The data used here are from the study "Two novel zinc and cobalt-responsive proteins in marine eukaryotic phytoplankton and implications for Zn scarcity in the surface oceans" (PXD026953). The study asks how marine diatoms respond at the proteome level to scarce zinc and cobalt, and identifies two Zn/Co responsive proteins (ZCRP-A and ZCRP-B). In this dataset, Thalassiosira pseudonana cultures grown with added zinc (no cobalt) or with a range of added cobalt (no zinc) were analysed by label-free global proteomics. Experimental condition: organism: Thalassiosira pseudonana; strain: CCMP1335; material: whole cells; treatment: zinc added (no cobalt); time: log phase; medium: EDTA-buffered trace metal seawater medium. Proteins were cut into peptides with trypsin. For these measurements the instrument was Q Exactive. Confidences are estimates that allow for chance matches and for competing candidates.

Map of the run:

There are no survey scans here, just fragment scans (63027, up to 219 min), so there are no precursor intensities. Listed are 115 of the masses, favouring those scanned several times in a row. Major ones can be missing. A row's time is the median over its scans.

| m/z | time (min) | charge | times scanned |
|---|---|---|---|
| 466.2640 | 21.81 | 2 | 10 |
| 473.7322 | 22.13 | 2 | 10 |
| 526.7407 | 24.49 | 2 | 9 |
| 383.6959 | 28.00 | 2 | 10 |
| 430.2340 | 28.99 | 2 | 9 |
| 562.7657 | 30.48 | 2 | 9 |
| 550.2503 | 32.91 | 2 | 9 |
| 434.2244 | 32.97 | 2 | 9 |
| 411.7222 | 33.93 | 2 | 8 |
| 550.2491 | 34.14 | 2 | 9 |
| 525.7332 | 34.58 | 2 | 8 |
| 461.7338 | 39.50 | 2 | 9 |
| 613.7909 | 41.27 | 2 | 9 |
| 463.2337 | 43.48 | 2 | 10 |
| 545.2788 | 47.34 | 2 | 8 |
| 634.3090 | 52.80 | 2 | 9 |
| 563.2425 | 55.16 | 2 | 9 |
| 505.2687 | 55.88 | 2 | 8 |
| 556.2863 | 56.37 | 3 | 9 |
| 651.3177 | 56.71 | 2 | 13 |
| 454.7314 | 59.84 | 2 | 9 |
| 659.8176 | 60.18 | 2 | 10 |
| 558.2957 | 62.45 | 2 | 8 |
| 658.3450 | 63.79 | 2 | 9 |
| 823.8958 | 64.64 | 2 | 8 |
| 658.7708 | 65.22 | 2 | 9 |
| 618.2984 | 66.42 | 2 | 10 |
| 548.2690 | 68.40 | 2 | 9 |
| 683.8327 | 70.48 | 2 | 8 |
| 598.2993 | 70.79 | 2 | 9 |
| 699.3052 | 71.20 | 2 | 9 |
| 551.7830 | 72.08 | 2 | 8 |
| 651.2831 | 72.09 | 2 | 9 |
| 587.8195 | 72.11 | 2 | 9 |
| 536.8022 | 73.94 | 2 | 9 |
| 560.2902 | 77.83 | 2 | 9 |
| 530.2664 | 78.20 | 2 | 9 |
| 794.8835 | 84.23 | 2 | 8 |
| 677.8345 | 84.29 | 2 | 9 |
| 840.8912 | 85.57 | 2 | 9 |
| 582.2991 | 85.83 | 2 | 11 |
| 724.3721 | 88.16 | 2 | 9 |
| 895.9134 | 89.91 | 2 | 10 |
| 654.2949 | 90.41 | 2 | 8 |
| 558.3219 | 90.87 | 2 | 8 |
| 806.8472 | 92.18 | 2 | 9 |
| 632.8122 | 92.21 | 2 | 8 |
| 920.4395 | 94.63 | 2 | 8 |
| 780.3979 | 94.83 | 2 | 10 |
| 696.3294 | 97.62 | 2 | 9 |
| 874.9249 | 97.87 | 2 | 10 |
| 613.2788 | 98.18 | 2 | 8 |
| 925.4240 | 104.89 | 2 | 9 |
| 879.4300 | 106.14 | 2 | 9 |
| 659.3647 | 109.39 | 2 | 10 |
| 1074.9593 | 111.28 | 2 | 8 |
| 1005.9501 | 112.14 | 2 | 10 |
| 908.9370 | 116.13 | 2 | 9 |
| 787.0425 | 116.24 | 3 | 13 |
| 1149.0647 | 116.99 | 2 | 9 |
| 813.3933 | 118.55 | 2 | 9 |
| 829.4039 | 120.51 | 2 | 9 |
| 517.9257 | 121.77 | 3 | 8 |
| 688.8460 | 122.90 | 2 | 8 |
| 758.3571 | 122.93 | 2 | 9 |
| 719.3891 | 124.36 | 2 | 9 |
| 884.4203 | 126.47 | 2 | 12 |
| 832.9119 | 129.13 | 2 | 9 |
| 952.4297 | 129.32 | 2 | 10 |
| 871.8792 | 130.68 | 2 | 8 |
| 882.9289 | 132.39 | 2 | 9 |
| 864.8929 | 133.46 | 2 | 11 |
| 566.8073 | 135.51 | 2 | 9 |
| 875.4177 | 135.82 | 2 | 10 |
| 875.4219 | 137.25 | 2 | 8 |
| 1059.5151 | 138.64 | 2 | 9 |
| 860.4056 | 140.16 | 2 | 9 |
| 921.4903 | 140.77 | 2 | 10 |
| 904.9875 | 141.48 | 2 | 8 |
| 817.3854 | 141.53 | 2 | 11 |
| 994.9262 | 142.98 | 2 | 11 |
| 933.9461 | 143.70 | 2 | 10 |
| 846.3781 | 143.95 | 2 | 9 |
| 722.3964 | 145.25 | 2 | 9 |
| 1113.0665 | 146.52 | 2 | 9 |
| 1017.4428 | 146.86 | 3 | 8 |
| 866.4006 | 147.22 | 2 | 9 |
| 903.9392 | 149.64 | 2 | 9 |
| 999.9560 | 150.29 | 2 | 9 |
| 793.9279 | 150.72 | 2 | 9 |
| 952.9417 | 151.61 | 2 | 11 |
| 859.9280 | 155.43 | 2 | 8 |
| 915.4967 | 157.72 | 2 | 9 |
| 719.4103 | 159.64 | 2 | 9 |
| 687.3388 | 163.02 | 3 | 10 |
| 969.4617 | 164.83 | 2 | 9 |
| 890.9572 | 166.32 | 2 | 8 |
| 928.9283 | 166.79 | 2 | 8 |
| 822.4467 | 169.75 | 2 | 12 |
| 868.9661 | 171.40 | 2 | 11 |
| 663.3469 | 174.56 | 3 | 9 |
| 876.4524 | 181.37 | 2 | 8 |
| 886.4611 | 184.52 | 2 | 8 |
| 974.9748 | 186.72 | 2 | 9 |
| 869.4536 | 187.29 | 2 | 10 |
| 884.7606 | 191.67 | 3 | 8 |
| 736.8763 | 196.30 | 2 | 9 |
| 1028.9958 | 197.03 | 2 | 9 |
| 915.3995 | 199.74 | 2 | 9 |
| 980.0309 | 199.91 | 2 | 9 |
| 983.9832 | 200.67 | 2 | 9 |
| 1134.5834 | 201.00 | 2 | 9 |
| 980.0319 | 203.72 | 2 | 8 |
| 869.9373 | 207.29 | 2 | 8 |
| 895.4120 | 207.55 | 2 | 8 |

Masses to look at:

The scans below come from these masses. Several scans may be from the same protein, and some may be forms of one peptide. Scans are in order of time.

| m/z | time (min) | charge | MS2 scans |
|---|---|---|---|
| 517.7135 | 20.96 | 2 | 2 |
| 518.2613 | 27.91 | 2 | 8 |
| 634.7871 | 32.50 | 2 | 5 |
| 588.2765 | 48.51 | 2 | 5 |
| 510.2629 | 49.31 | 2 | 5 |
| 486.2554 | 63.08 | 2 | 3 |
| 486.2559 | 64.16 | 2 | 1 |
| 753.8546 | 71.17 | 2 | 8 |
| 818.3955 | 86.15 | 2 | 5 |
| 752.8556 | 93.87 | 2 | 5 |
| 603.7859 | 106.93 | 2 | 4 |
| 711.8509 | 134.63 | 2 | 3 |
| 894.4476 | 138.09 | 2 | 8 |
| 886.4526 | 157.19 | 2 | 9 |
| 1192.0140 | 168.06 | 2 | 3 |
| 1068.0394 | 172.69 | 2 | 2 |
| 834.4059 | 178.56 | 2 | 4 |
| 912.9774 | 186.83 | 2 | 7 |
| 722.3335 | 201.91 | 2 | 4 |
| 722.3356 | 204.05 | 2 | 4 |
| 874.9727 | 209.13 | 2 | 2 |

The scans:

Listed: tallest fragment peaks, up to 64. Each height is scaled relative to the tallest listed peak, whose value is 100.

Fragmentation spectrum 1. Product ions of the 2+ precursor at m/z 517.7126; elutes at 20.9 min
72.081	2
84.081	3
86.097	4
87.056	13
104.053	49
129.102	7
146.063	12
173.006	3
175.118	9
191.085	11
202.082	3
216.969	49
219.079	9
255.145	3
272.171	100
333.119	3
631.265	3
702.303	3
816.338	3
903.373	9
Peak annotations: imm N at 87.056; imm M at 104.053; y1 at 175.118; a2 at 191.085; internal-SN at 202.082; b2 at 219.079; y2-NH3 at 255.145; y2 at 272.171; b3 at 333.119; y5 at 631.265; y6 at 702.303; y7 at 816.338; y8 at 903.373
Putative peptide: MSNADEDPR 99%
Source protein: Uncharacterized protein (THAPSDRAFT_22483, B8C0M3, Thalassiosira pseudonana)

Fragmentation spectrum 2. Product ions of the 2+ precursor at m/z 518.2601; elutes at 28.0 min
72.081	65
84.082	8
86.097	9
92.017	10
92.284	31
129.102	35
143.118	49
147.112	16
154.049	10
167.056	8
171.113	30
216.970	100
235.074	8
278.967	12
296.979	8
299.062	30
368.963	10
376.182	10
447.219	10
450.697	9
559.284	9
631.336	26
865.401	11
Peak annotations: imm V at 72.081; imm K-NH3 at 84.082; imm L/I at 86.097; y1-H2O at 129.102; a2 at 143.118; y1 at 147.112; b2 at 171.113; internal-SM[+15.9949] at 235.074; y3 at 376.182; y4 at 447.219; y6 at 631.336; y8 at 865.401
Putative peptide: VASM[+15.9949]IAANDK 99%
Source protein: Uncharacterized protein (THAPSDRAFT_22483, B8C0M3, Thalassiosira pseudonana)

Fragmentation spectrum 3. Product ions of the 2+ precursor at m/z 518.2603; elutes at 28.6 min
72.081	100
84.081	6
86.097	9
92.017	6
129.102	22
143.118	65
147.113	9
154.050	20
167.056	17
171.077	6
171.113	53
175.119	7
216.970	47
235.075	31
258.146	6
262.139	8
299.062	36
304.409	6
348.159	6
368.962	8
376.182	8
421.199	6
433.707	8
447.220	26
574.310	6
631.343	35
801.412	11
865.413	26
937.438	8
The same precursor as scan 2. The peaks in common include scan 2's b2, y1, y3, y4, y6 and y8.
Peak annotations: imm V at 72.081; imm K-NH3 at 84.081; imm L/I at 86.097; y1-H2O at 129.102; a2 at 143.118; y1 at 147.113; b2 at 171.113; internal-SM[+15.9949] at 235.075; b3 at 258.146; y2 at 262.139; internal-SM[+15.9949]I at 348.159; y3 at 376.182; y4 at 447.220; y6 at 631.343; y8-CH4SO at 801.412; y8 at 865.413
Putative peptide: VASM[+15.9949]IAANDK 99%
Source protein: Uncharacterized protein (THAPSDRAFT_22483, B8C0M3, Thalassiosira pseudonana)

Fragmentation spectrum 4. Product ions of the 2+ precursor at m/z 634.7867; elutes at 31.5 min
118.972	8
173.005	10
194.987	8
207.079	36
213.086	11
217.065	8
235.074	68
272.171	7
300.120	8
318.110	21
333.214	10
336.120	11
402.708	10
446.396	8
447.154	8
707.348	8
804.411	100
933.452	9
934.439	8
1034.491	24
Peak annotations: a2 at 207.079; b2-H2O at 217.065; b2 at 235.074; internal-PSD at 300.120; b3-H2O at 318.110; y3 at 333.214; b3 at 336.120; y8²⁺ at 402.708; b4-H2O at 447.154; y7 at 707.348; y8 at 804.411; y9 at 933.452; y10 at 1034.491
Putative peptide: M[+15.9949]STEPSDTASVK 90%
Source protein: Uncharacterized protein (THAPSDRAFT_22483, B8C0M3, Thalassiosira pseudonana)

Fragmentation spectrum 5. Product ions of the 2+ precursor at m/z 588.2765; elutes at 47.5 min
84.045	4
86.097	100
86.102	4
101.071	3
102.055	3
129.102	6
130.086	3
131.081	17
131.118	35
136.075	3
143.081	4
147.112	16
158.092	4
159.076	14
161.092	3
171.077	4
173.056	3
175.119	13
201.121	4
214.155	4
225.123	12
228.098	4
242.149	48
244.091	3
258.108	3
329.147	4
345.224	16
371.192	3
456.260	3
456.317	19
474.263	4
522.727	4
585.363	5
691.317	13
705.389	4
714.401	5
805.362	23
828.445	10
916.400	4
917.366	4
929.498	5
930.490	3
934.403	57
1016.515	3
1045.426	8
Peak annotations: imm E-H2O at 84.045; imm L/I at 86.097; imm Q at 101.071; imm E at 102.055; y1-NH3 at 158.092; y1 at 175.119; a2 at 214.155; b2-NH3 at 225.123; b2 at 242.149; internal-EN at 244.091; internal-QE at 258.108; y3 at 345.224; b3 at 371.192; y4-H2O at 456.260; y4 at 474.263; y9-H2O²⁺ at 522.727; y6 at 691.317; y7 at 805.362; y8-H2O at 916.400; y8 at 934.403; y9-NH3 at 1045.426
Putative peptide: LQENGC[+57.0215]EGLR 99%
Source protein: Ascorbate peroxidase (THAPSDRAFT_38724, B8CFA9, Thalassiosira pseudonana)

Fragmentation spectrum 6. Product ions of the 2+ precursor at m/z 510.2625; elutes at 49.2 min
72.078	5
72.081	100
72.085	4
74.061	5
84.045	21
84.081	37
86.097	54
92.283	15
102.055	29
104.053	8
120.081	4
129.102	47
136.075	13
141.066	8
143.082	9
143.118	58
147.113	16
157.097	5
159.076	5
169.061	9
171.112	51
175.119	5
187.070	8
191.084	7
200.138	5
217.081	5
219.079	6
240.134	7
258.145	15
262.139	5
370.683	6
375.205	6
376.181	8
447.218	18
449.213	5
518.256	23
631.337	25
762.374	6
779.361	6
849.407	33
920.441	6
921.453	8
Compared with scan 2, this peptide measures about 16.00 Da lighter. Recurring here: that scan's b2, y1, y3, y4 and y6. Moved by the same mass: scan 2's y8 to 849.407.
Peak annotations: imm V at 72.081; imm K-NH3 at 84.081; imm L/I at 86.097; imm M at 104.053; y1-H2O at 129.102; internal-AS-H2O at 141.066; internal-AA at 143.082; a2 at 143.118; y1 at 147.113; internal-AS at 159.076; b2 at 171.112; internal-SM-CO at 191.084; internal-SM at 219.079; b3-H2O at 240.134; b3 at 258.145; y2 at 262.139; y3 at 376.181; y4 at 447.218; y5 at 518.256; y6 at 631.337; y7 at 762.374; y8 at 849.407; y9 at 920.441
Putative peptide: VASMIAANDK 99%
Source protein: Uncharacterized protein (THAPSDRAFT_22483, B8C0M3, Thalassiosira pseudonana)

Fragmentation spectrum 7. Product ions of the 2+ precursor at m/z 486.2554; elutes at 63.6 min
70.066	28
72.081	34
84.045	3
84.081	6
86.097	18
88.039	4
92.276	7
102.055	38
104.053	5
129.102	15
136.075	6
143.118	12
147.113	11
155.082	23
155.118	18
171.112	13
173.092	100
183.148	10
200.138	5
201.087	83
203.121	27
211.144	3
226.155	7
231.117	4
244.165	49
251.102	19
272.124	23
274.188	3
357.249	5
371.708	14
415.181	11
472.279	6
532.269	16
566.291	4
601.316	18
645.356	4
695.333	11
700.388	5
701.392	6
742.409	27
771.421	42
Peak annotations: imm P at 70.066; imm V at 72.081; imm E-H2O at 84.045; imm K-NH3 at 84.081; imm L/I at 86.097; imm D at 88.039; imm E at 102.055; y1-H2O at 129.102; internal-AV-CO at 143.118; y1 at 147.113; internal-AV at 171.112; a2 at 173.092; internal-LP-CO at 183.148; b2 at 201.087; internal-LP at 211.144; y2-H2O at 226.155; y2 at 244.165; b3 at 272.124; y3 at 357.249; internal-AVED at 415.181; y4 at 472.279; y5 at 601.316; y6 at 700.388; y7 at 771.421
Putative peptide: AEAVEDLPK 99%
Source protein: Uncharacterized protein (THAPSDRAFT_22483, B8C0M3, Thalassiosira pseudonana)

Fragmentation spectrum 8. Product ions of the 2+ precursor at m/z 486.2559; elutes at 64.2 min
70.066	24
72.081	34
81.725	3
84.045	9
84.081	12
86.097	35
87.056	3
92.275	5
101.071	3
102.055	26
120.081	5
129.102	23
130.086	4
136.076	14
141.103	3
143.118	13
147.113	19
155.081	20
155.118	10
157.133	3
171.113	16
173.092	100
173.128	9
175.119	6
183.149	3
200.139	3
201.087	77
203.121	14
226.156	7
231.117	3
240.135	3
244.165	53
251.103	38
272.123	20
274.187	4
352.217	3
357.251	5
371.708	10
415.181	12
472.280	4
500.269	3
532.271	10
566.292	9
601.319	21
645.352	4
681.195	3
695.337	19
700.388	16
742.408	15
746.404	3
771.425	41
The same precursor as scan 7. Recurring here: that scan's b3, y1, y2, y3, y4, y5, y6 and y7.
Peak annotations: imm P at 70.066; imm V at 72.081; imm E-H2O at 84.045; imm K-NH3 at 84.081; imm L/I at 86.097; imm E at 102.055; y1-H2O at 129.102; y1-NH3 at 130.086; internal-AV-CO at 143.118; y1 at 147.113; internal-AV at 171.113; a2 at 173.092; b2 at 201.087; y2-H2O at 226.156; y2 at 244.165; b3 at 272.123; y3 at 357.251; internal-AVED at 415.181; y4 at 472.280; y5 at 601.319; y6 at 700.388; y7 at 771.425
Putative peptide: AEAVEDLPK 99%
Source protein: Uncharacterized protein (THAPSDRAFT_22483, B8C0M3, Thalassiosira pseudonana)

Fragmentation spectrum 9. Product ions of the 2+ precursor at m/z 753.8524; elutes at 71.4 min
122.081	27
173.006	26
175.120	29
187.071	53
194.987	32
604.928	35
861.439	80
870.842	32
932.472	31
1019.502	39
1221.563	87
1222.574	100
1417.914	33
Peak annotations: y1 at 175.120; b2 at 187.071; y8 at 861.439; y9 at 932.472; y10 at 1019.502; y12 at 1221.563; y12 13C at 1222.574
Putative peptide: DAVDSSASVESQVGR 90%
Source protein: Ascorbate peroxidase (THAPSDRAFT_38724, B8CFA9, Thalassiosira pseudonana)

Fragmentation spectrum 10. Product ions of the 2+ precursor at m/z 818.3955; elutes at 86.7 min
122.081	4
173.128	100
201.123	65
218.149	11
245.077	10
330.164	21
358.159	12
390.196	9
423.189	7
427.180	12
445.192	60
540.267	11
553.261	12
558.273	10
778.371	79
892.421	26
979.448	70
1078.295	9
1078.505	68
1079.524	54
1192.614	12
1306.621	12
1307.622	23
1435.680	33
Peak annotations: a2 at 173.128; b2 at 201.123; y2 at 218.149; internal-ED at 245.077; b3 at 330.164; internal-EDI at 358.159; y4 at 390.196; b4-H2O at 427.180; b4 at 445.192; b5-H2O at 540.267; y5 at 553.261; b5 at 558.273; y7 at 778.371; y8 at 892.421; y9 at 979.448; y10 at 1078.505; y12 at 1306.621; y13 at 1435.680
Putative peptide: TVEDIVSNPQYGDAK 99%
Source protein: Uncharacterized protein (THAPSDRAFT_22483, B8C0M3, Thalassiosira pseudonana)

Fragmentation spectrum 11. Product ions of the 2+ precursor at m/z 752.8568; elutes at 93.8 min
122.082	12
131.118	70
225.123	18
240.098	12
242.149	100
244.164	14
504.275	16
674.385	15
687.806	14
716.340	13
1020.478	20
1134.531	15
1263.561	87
Relative to scan 5, this peptide measures about 329.16 Da heavier. Shared peaks include scan 5's b2. Moved by the same mass: that scan's y1 to 504.275 (y4 here), y3 to 674.385 (y6 here), y6 to 1020.478 (y9 here), y7 to 1134.531 (y10 here), y8 to 1263.561 (y11 here).
Peak annotations: b2-NH3 at 225.123; b2 at 242.149; y4 at 504.275; y6 at 674.385; y12-NH3²⁺ at 687.806; y9 at 1020.478; y10 at 1134.531; y11 at 1263.561
Putative peptide: LQENGC[+57.0215]EGLRDTL 90%
Source protein: Ascorbate peroxidase (THAPSDRAFT_38724, B8CFA9, Thalassiosira pseudonana)

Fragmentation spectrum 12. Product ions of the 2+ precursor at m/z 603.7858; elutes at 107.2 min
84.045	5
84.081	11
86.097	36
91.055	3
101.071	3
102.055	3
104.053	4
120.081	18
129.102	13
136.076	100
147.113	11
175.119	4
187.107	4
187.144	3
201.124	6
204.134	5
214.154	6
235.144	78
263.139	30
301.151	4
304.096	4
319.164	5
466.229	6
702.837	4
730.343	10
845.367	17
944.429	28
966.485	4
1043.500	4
Peak annotations: imm K-NH3 at 84.081; imm F at 120.081; y1-H2O at 129.102; imm Y at 136.076; y1 at 147.113; y2-NH3 at 187.107; y2 at 204.134; a2 at 235.144; b2 at 263.139; y3-H2O at 301.151; y3 at 319.164; y4 at 466.229; y6 at 730.343; y7 at 845.367; y8 at 944.429; y9 at 1043.500
Putative peptide: YVVDYTFDGK 99%
Source protein: Uncharacterized protein (THAPSDRAFT_22483, B8C0M3, Thalassiosira pseudonana)

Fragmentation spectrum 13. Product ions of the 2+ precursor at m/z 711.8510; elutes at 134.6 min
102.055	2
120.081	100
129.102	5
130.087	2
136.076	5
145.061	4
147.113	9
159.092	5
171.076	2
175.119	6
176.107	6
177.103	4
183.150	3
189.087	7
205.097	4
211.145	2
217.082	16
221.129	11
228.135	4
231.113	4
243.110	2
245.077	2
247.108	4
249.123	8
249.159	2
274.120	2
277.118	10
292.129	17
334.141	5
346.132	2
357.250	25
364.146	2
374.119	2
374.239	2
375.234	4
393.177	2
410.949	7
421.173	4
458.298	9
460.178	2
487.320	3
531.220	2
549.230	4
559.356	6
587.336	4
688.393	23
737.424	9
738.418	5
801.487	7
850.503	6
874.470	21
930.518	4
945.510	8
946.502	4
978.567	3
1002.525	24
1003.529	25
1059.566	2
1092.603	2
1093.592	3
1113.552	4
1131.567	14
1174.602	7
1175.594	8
Peak annotations: imm E at 102.055; imm F at 120.081; y1-H2O at 129.102; y1-NH3 at 130.087; b2 at 145.061; y1 at 147.113; imm W at 159.092; internal-GF-CO at 177.103; internal-PL-CO at 183.150; internal-GF at 205.097; internal-PL at 211.145; internal-FE-CO at 249.123; b3-H2O at 274.120; internal-FE at 277.118; b3 at 292.129; internal-GFE at 334.141; y3 at 357.250; a4 at 393.177; b4 at 421.173; y4 at 458.298; b5-H2O at 460.178; b6-H2O at 531.220; b6 at 549.230; y5 at 587.336; y6 at 688.393; y7 at 874.470; y8 at 945.510; y9 at 1002.525; y9 13C at 1003.529; y10-H2O at 1113.552; y10 at 1131.567
Putative peptide: SGFEGAWTETPLK 99%
Source protein: Ascorbate peroxidase (THAPSDRAFT_38724, B8CFA9, Thalassiosira pseudonana)

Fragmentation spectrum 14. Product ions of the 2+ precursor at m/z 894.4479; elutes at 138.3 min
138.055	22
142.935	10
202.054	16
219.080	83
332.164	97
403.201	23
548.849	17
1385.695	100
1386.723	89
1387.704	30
Peak annotations: b2 at 219.080; b3 at 332.164; b4 at 403.201; y13 at 1385.695
Putative peptide: AM[+15.9949]LAPGESITVTSFYGK 60%; else another sequence or form 40%
Source protein: Uncharacterized protein (THAPSDRAFT_22483, B8C0M3, Thalassiosira pseudonana), if the peptide is right

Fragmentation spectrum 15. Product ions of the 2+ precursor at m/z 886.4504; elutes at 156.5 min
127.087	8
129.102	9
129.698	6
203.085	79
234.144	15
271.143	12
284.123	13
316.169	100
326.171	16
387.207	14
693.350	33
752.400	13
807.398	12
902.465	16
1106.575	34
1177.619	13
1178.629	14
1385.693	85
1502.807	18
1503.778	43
Peak annotations: y1-H2O at 129.102; b2 at 203.085; internal-PGE at 284.123; b3 at 316.169; b4 at 387.207; y13²⁺ at 693.350; y8 at 902.465; y13 at 1385.693
Putative peptide: AMLAPGESITVTSFYGK 90%
Source protein: Uncharacterized protein (THAPSDRAFT_22483, B8C0M3, Thalassiosira pseudonana)

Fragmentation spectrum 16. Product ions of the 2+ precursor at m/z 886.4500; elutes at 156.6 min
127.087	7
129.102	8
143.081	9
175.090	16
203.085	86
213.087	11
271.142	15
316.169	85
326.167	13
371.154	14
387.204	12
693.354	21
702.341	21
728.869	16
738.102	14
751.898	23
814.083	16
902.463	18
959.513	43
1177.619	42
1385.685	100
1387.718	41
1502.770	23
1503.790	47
Same precursor as scan 15 and at about the same time. Recurring here: scan 15's b2, b3, b4, y8, y13 and y13²⁺.
Peak annotations: y1-H2O at 129.102; a2 at 175.090; b2 at 203.085; b3 at 316.169; internal-PGES at 371.154; b4 at 387.204; y13²⁺ at 693.354; y6 at 702.341; y14²⁺ at 728.869; y8 at 902.463; y13 at 1385.685; b14-H2O at 1387.718
Putative peptide: AMLAPGESITVTSFYGK 90%
Source protein: Uncharacterized protein (THAPSDRAFT_22483, B8C0M3, Thalassiosira pseudonana)

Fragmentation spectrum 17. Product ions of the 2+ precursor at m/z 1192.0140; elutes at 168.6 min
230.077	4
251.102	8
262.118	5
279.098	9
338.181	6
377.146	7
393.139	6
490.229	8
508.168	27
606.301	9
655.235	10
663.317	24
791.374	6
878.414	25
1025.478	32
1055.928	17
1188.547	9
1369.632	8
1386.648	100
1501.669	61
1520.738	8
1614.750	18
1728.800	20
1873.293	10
Peak annotations: internal-ND at 230.077; a2 at 251.102; internal-FN at 262.118; b2 at 279.098; y2 at 338.181; internal-NDF at 377.146; b3 at 393.139; internal-DFNI at 490.229; b4 at 508.168; y5 at 606.301; b5 at 655.235; y6 at 663.317; y7 at 791.374; y8 at 878.414; y9 at 1025.478; y10 at 1188.547; y12-NH3 at 1369.632; y12 at 1386.648; y13 at 1501.669; y14 at 1614.750; y15 at 1728.800
Putative peptide: DYNDFNIDPTYFSQGPGNYR 99%
Source protein: Uncharacterized protein (THAPSDRAFT_22483, B8C0M3, Thalassiosira pseudonana)

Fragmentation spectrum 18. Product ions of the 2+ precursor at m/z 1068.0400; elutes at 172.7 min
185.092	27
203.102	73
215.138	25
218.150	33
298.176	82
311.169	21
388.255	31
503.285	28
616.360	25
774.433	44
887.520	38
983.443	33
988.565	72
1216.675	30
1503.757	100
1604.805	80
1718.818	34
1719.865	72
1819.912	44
Peak annotations: b2-H2O at 185.092; b2 at 203.102; internal-TI at 215.138; y2 at 218.150; b3-H2O at 298.176; y4 at 388.255; y5 at 503.285; y6 at 616.360; y8 at 774.433; y9 at 887.520; y10 at 988.565; y12 at 1216.675; y15 at 1503.757; y16 at 1604.805; y18 at 1819.912
Putative peptide: TTITNTGDDDLTLSALDGLAK 99%
Source protein: Uncharacterized protein (THAPSDRAFT_22483, B8C0M3, Thalassiosira pseudonana)

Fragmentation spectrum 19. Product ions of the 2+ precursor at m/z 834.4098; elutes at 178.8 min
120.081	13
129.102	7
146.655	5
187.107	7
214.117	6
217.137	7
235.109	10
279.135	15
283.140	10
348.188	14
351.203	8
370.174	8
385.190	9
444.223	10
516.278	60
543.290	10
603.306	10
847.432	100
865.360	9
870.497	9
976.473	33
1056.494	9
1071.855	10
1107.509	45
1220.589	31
Peak annotations: imm F at 120.081; y1-H2O at 129.102; internal-VS at 187.107; b3 at 214.117; internal-SF at 235.109; b4-H2O at 283.140; y3 at 348.188; internal-SPAN at 370.174; y5 at 516.278; b6-H2O at 543.290; y6 at 603.306; y8 at 847.432; y9 at 976.473; y10 at 1107.509; y11 at 1220.589
Putative peptide: GGVSFLMEPFSPANSK 99%
Source protein: Uncharacterized protein (THAPSDRAFT_22483, B8C0M3, Thalassiosira pseudonana)

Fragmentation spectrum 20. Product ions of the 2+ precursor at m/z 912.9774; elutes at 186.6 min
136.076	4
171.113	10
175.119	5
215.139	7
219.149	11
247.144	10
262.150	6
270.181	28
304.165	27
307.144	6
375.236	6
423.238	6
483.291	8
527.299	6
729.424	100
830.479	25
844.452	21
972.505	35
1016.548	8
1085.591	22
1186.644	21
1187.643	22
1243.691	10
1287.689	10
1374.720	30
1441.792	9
Peak annotations: internal-GL at 171.113; y1 at 175.119; internal-TL at 215.139; a2 at 219.149; b2 at 247.144; y2 at 262.150; b3 at 304.165; y3 at 375.236; y7 at 729.424; y8 at 844.452; y9 at 972.505; y10 at 1085.591; y11 at 1186.644; y11 13C at 1187.643; y12 at 1287.689; y13 at 1374.720
Putative peptide: VFGFSTTLQDPSGLLSR 99%
Source protein: Uncharacterized protein (THAPSDRAFT_22483, B8C0M3, Thalassiosira pseudonana)

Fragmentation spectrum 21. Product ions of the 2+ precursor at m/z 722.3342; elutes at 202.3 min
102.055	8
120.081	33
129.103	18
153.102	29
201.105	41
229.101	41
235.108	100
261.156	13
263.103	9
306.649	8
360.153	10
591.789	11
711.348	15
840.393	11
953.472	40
Peak annotations: imm E at 102.055; imm F at 120.081; y1-H2O at 129.103; internal-PM-CO at 201.105; internal-PM at 229.101; a2 at 235.108; y2 at 261.156; b2 at 263.103; b3 at 360.153; y6 at 711.348; y7 at 840.393; y8 at 953.472
Putative peptide: DFPMLEFMTANK 99%
Source protein: Uncharacterized protein (THAPSDRAFT_22483, B8C0M3, Thalassiosira pseudonana)

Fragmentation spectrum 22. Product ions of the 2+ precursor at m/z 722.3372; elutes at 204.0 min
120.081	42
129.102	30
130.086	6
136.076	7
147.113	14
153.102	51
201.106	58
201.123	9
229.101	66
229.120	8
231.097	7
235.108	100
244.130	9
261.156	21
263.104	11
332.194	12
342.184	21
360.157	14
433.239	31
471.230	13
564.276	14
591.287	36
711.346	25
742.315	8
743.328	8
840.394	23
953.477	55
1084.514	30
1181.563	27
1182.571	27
The same precursor as scan 21, but 2 min later. Shared peaks include scan 21's b2, b3, y2, y6, y7 and y8.
Peak annotations: imm F at 120.081; y1-H2O at 129.102; y1-NH3 at 130.086; y1 at 147.113; internal-PM-CO at 201.106; internal-PM at 229.101; a2 at 235.108; y2-NH3 at 244.130; y2 at 261.156; b2 at 263.104; y3 at 332.194; internal-PML at 342.184; b3 at 360.157; y4 at 433.239; internal-PMLE at 471.230; y5 at 564.276; y10²⁺ at 591.287; y6 at 711.346; y7 at 840.394; y8 at 953.477; y9 at 1084.514; y10 at 1181.563; y10 13C at 1182.571
Putative peptide: DFPMLEFMTANK 99%
Source protein: Uncharacterized protein (THAPSDRAFT_22483, B8C0M3, Thalassiosira pseudonana)

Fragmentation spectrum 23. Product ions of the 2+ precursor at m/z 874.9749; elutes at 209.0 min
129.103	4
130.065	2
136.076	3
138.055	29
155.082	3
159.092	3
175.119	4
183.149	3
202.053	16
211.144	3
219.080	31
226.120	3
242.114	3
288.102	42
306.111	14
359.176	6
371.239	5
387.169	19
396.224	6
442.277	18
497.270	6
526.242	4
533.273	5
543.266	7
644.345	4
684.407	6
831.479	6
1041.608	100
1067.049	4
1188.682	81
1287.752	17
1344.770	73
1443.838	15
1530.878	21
Peak annotations: b2-CH4SO at 155.082; y1 at 175.119; internal-PL-CO at 183.149; internal-PL at 211.144; b2 at 219.080; b3-CH4SO at 242.114; b3-H2O at 288.102; b3 at 306.111; y3 at 371.239; b4-H2O at 387.169; y4 at 442.277; b6-CH4SO at 497.270; b6-H2O at 543.266; b7-CH4SO at 644.345; y6 at 684.407; y7 at 831.479; y9 at 1041.608; y10 at 1188.682; y11 at 1287.752; y12 at 1344.770; y13 at 1443.838; y14 at 1530.878
Putative peptide: AM[+15.9949]SVGVFPLFLEAPVR 99%
Source protein: Uncharacterized protein (THAPSDRAFT_22483, B8C0M3, Thalassiosira pseudonana)

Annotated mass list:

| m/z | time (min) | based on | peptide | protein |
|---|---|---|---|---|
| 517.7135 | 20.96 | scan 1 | MSNADEDPR | Uncharacterized protein (B8C0M3) |
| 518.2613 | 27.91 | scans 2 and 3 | VASM[+15.9949]IAANDK | Uncharacterized protein (B8C0M3) |
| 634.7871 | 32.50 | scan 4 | M[+15.9949]STEPSDTASVK | Uncharacterized protein (B8C0M3) |
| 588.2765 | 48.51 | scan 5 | LQENGC[+57.0215]EGLR | Ascorbate peroxidase (B8CFA9) |
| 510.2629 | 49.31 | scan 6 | VASMIAANDK | Uncharacterized protein (B8C0M3) |
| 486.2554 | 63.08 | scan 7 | AEAVEDLPK | Uncharacterized protein (B8C0M3) |
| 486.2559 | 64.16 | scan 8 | AEAVEDLPK | Uncharacterized protein (B8C0M3) |
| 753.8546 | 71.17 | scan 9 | DAVDSSASVESQVGR | Ascorbate peroxidase (B8CFA9) |
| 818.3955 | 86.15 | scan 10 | TVEDIVSNPQYGDAK | Uncharacterized protein (B8C0M3) |
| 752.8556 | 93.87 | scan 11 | LQENGC[+57.0215]EGLRDTL | Ascorbate peroxidase (B8CFA9) |
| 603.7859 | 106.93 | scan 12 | YVVDYTFDGK | Uncharacterized protein (B8C0M3) |
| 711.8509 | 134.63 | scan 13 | SGFEGAWTETPLK | Ascorbate peroxidase (B8CFA9) |
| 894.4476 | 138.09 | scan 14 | AM[+15.9949]LAPGESITVTSFYGK (uncertain) | Uncharacterized protein (B8C0M3), if the peptide is right |
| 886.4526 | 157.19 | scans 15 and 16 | AMLAPGESITVTSFYGK | Uncharacterized protein (B8C0M3) |
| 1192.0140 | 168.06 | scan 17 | DYNDFNIDPTYFSQGPGNYR | Uncharacterized protein (B8C0M3) |
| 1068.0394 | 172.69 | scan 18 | TTITNTGDDDLTLSALDGLAK | Uncharacterized protein (B8C0M3) |
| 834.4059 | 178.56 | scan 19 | GGVSFLMEPFSPANSK | Uncharacterized protein (B8C0M3) |
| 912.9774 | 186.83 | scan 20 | VFGFSTTLQDPSGLLSR | Uncharacterized protein (B8C0M3) |
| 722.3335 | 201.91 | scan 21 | DFPMLEFMTANK | Uncharacterized protein (B8C0M3) |
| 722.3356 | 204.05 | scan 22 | DFPMLEFMTANK | Uncharacterized protein (B8C0M3) |
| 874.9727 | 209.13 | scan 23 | AM[+15.9949]SVGVFPLFLEAPVR | Uncharacterized protein (B8C0M3) |

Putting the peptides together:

- Scans 1, 2, 3, 4, 6, 7, 8, 10, 12, 15, 16, 17, 18, 19, 20, 21, 22 and 23: 13 peptides of Uncharacterized protein (THAPSDRAFT_22483, B8C0M3, Thalassiosira pseudonana). These scans cover residues 282-293, 318-333, 387-407, 446-457, 485-516, 527-552, 620-628, 645-664, 718-727, 832-841 and 1101-1116 of its 1373 residues. Scan 14 may belong here too.
- Scans 5, 9, 11 and 13: 4 peptides of Ascorbate peroxidase (THAPSDRAFT_38724, B8CFA9, Thalassiosira pseudonana). These scans cover residues 117-131, 173-185 and 257-269 of its 269 residues.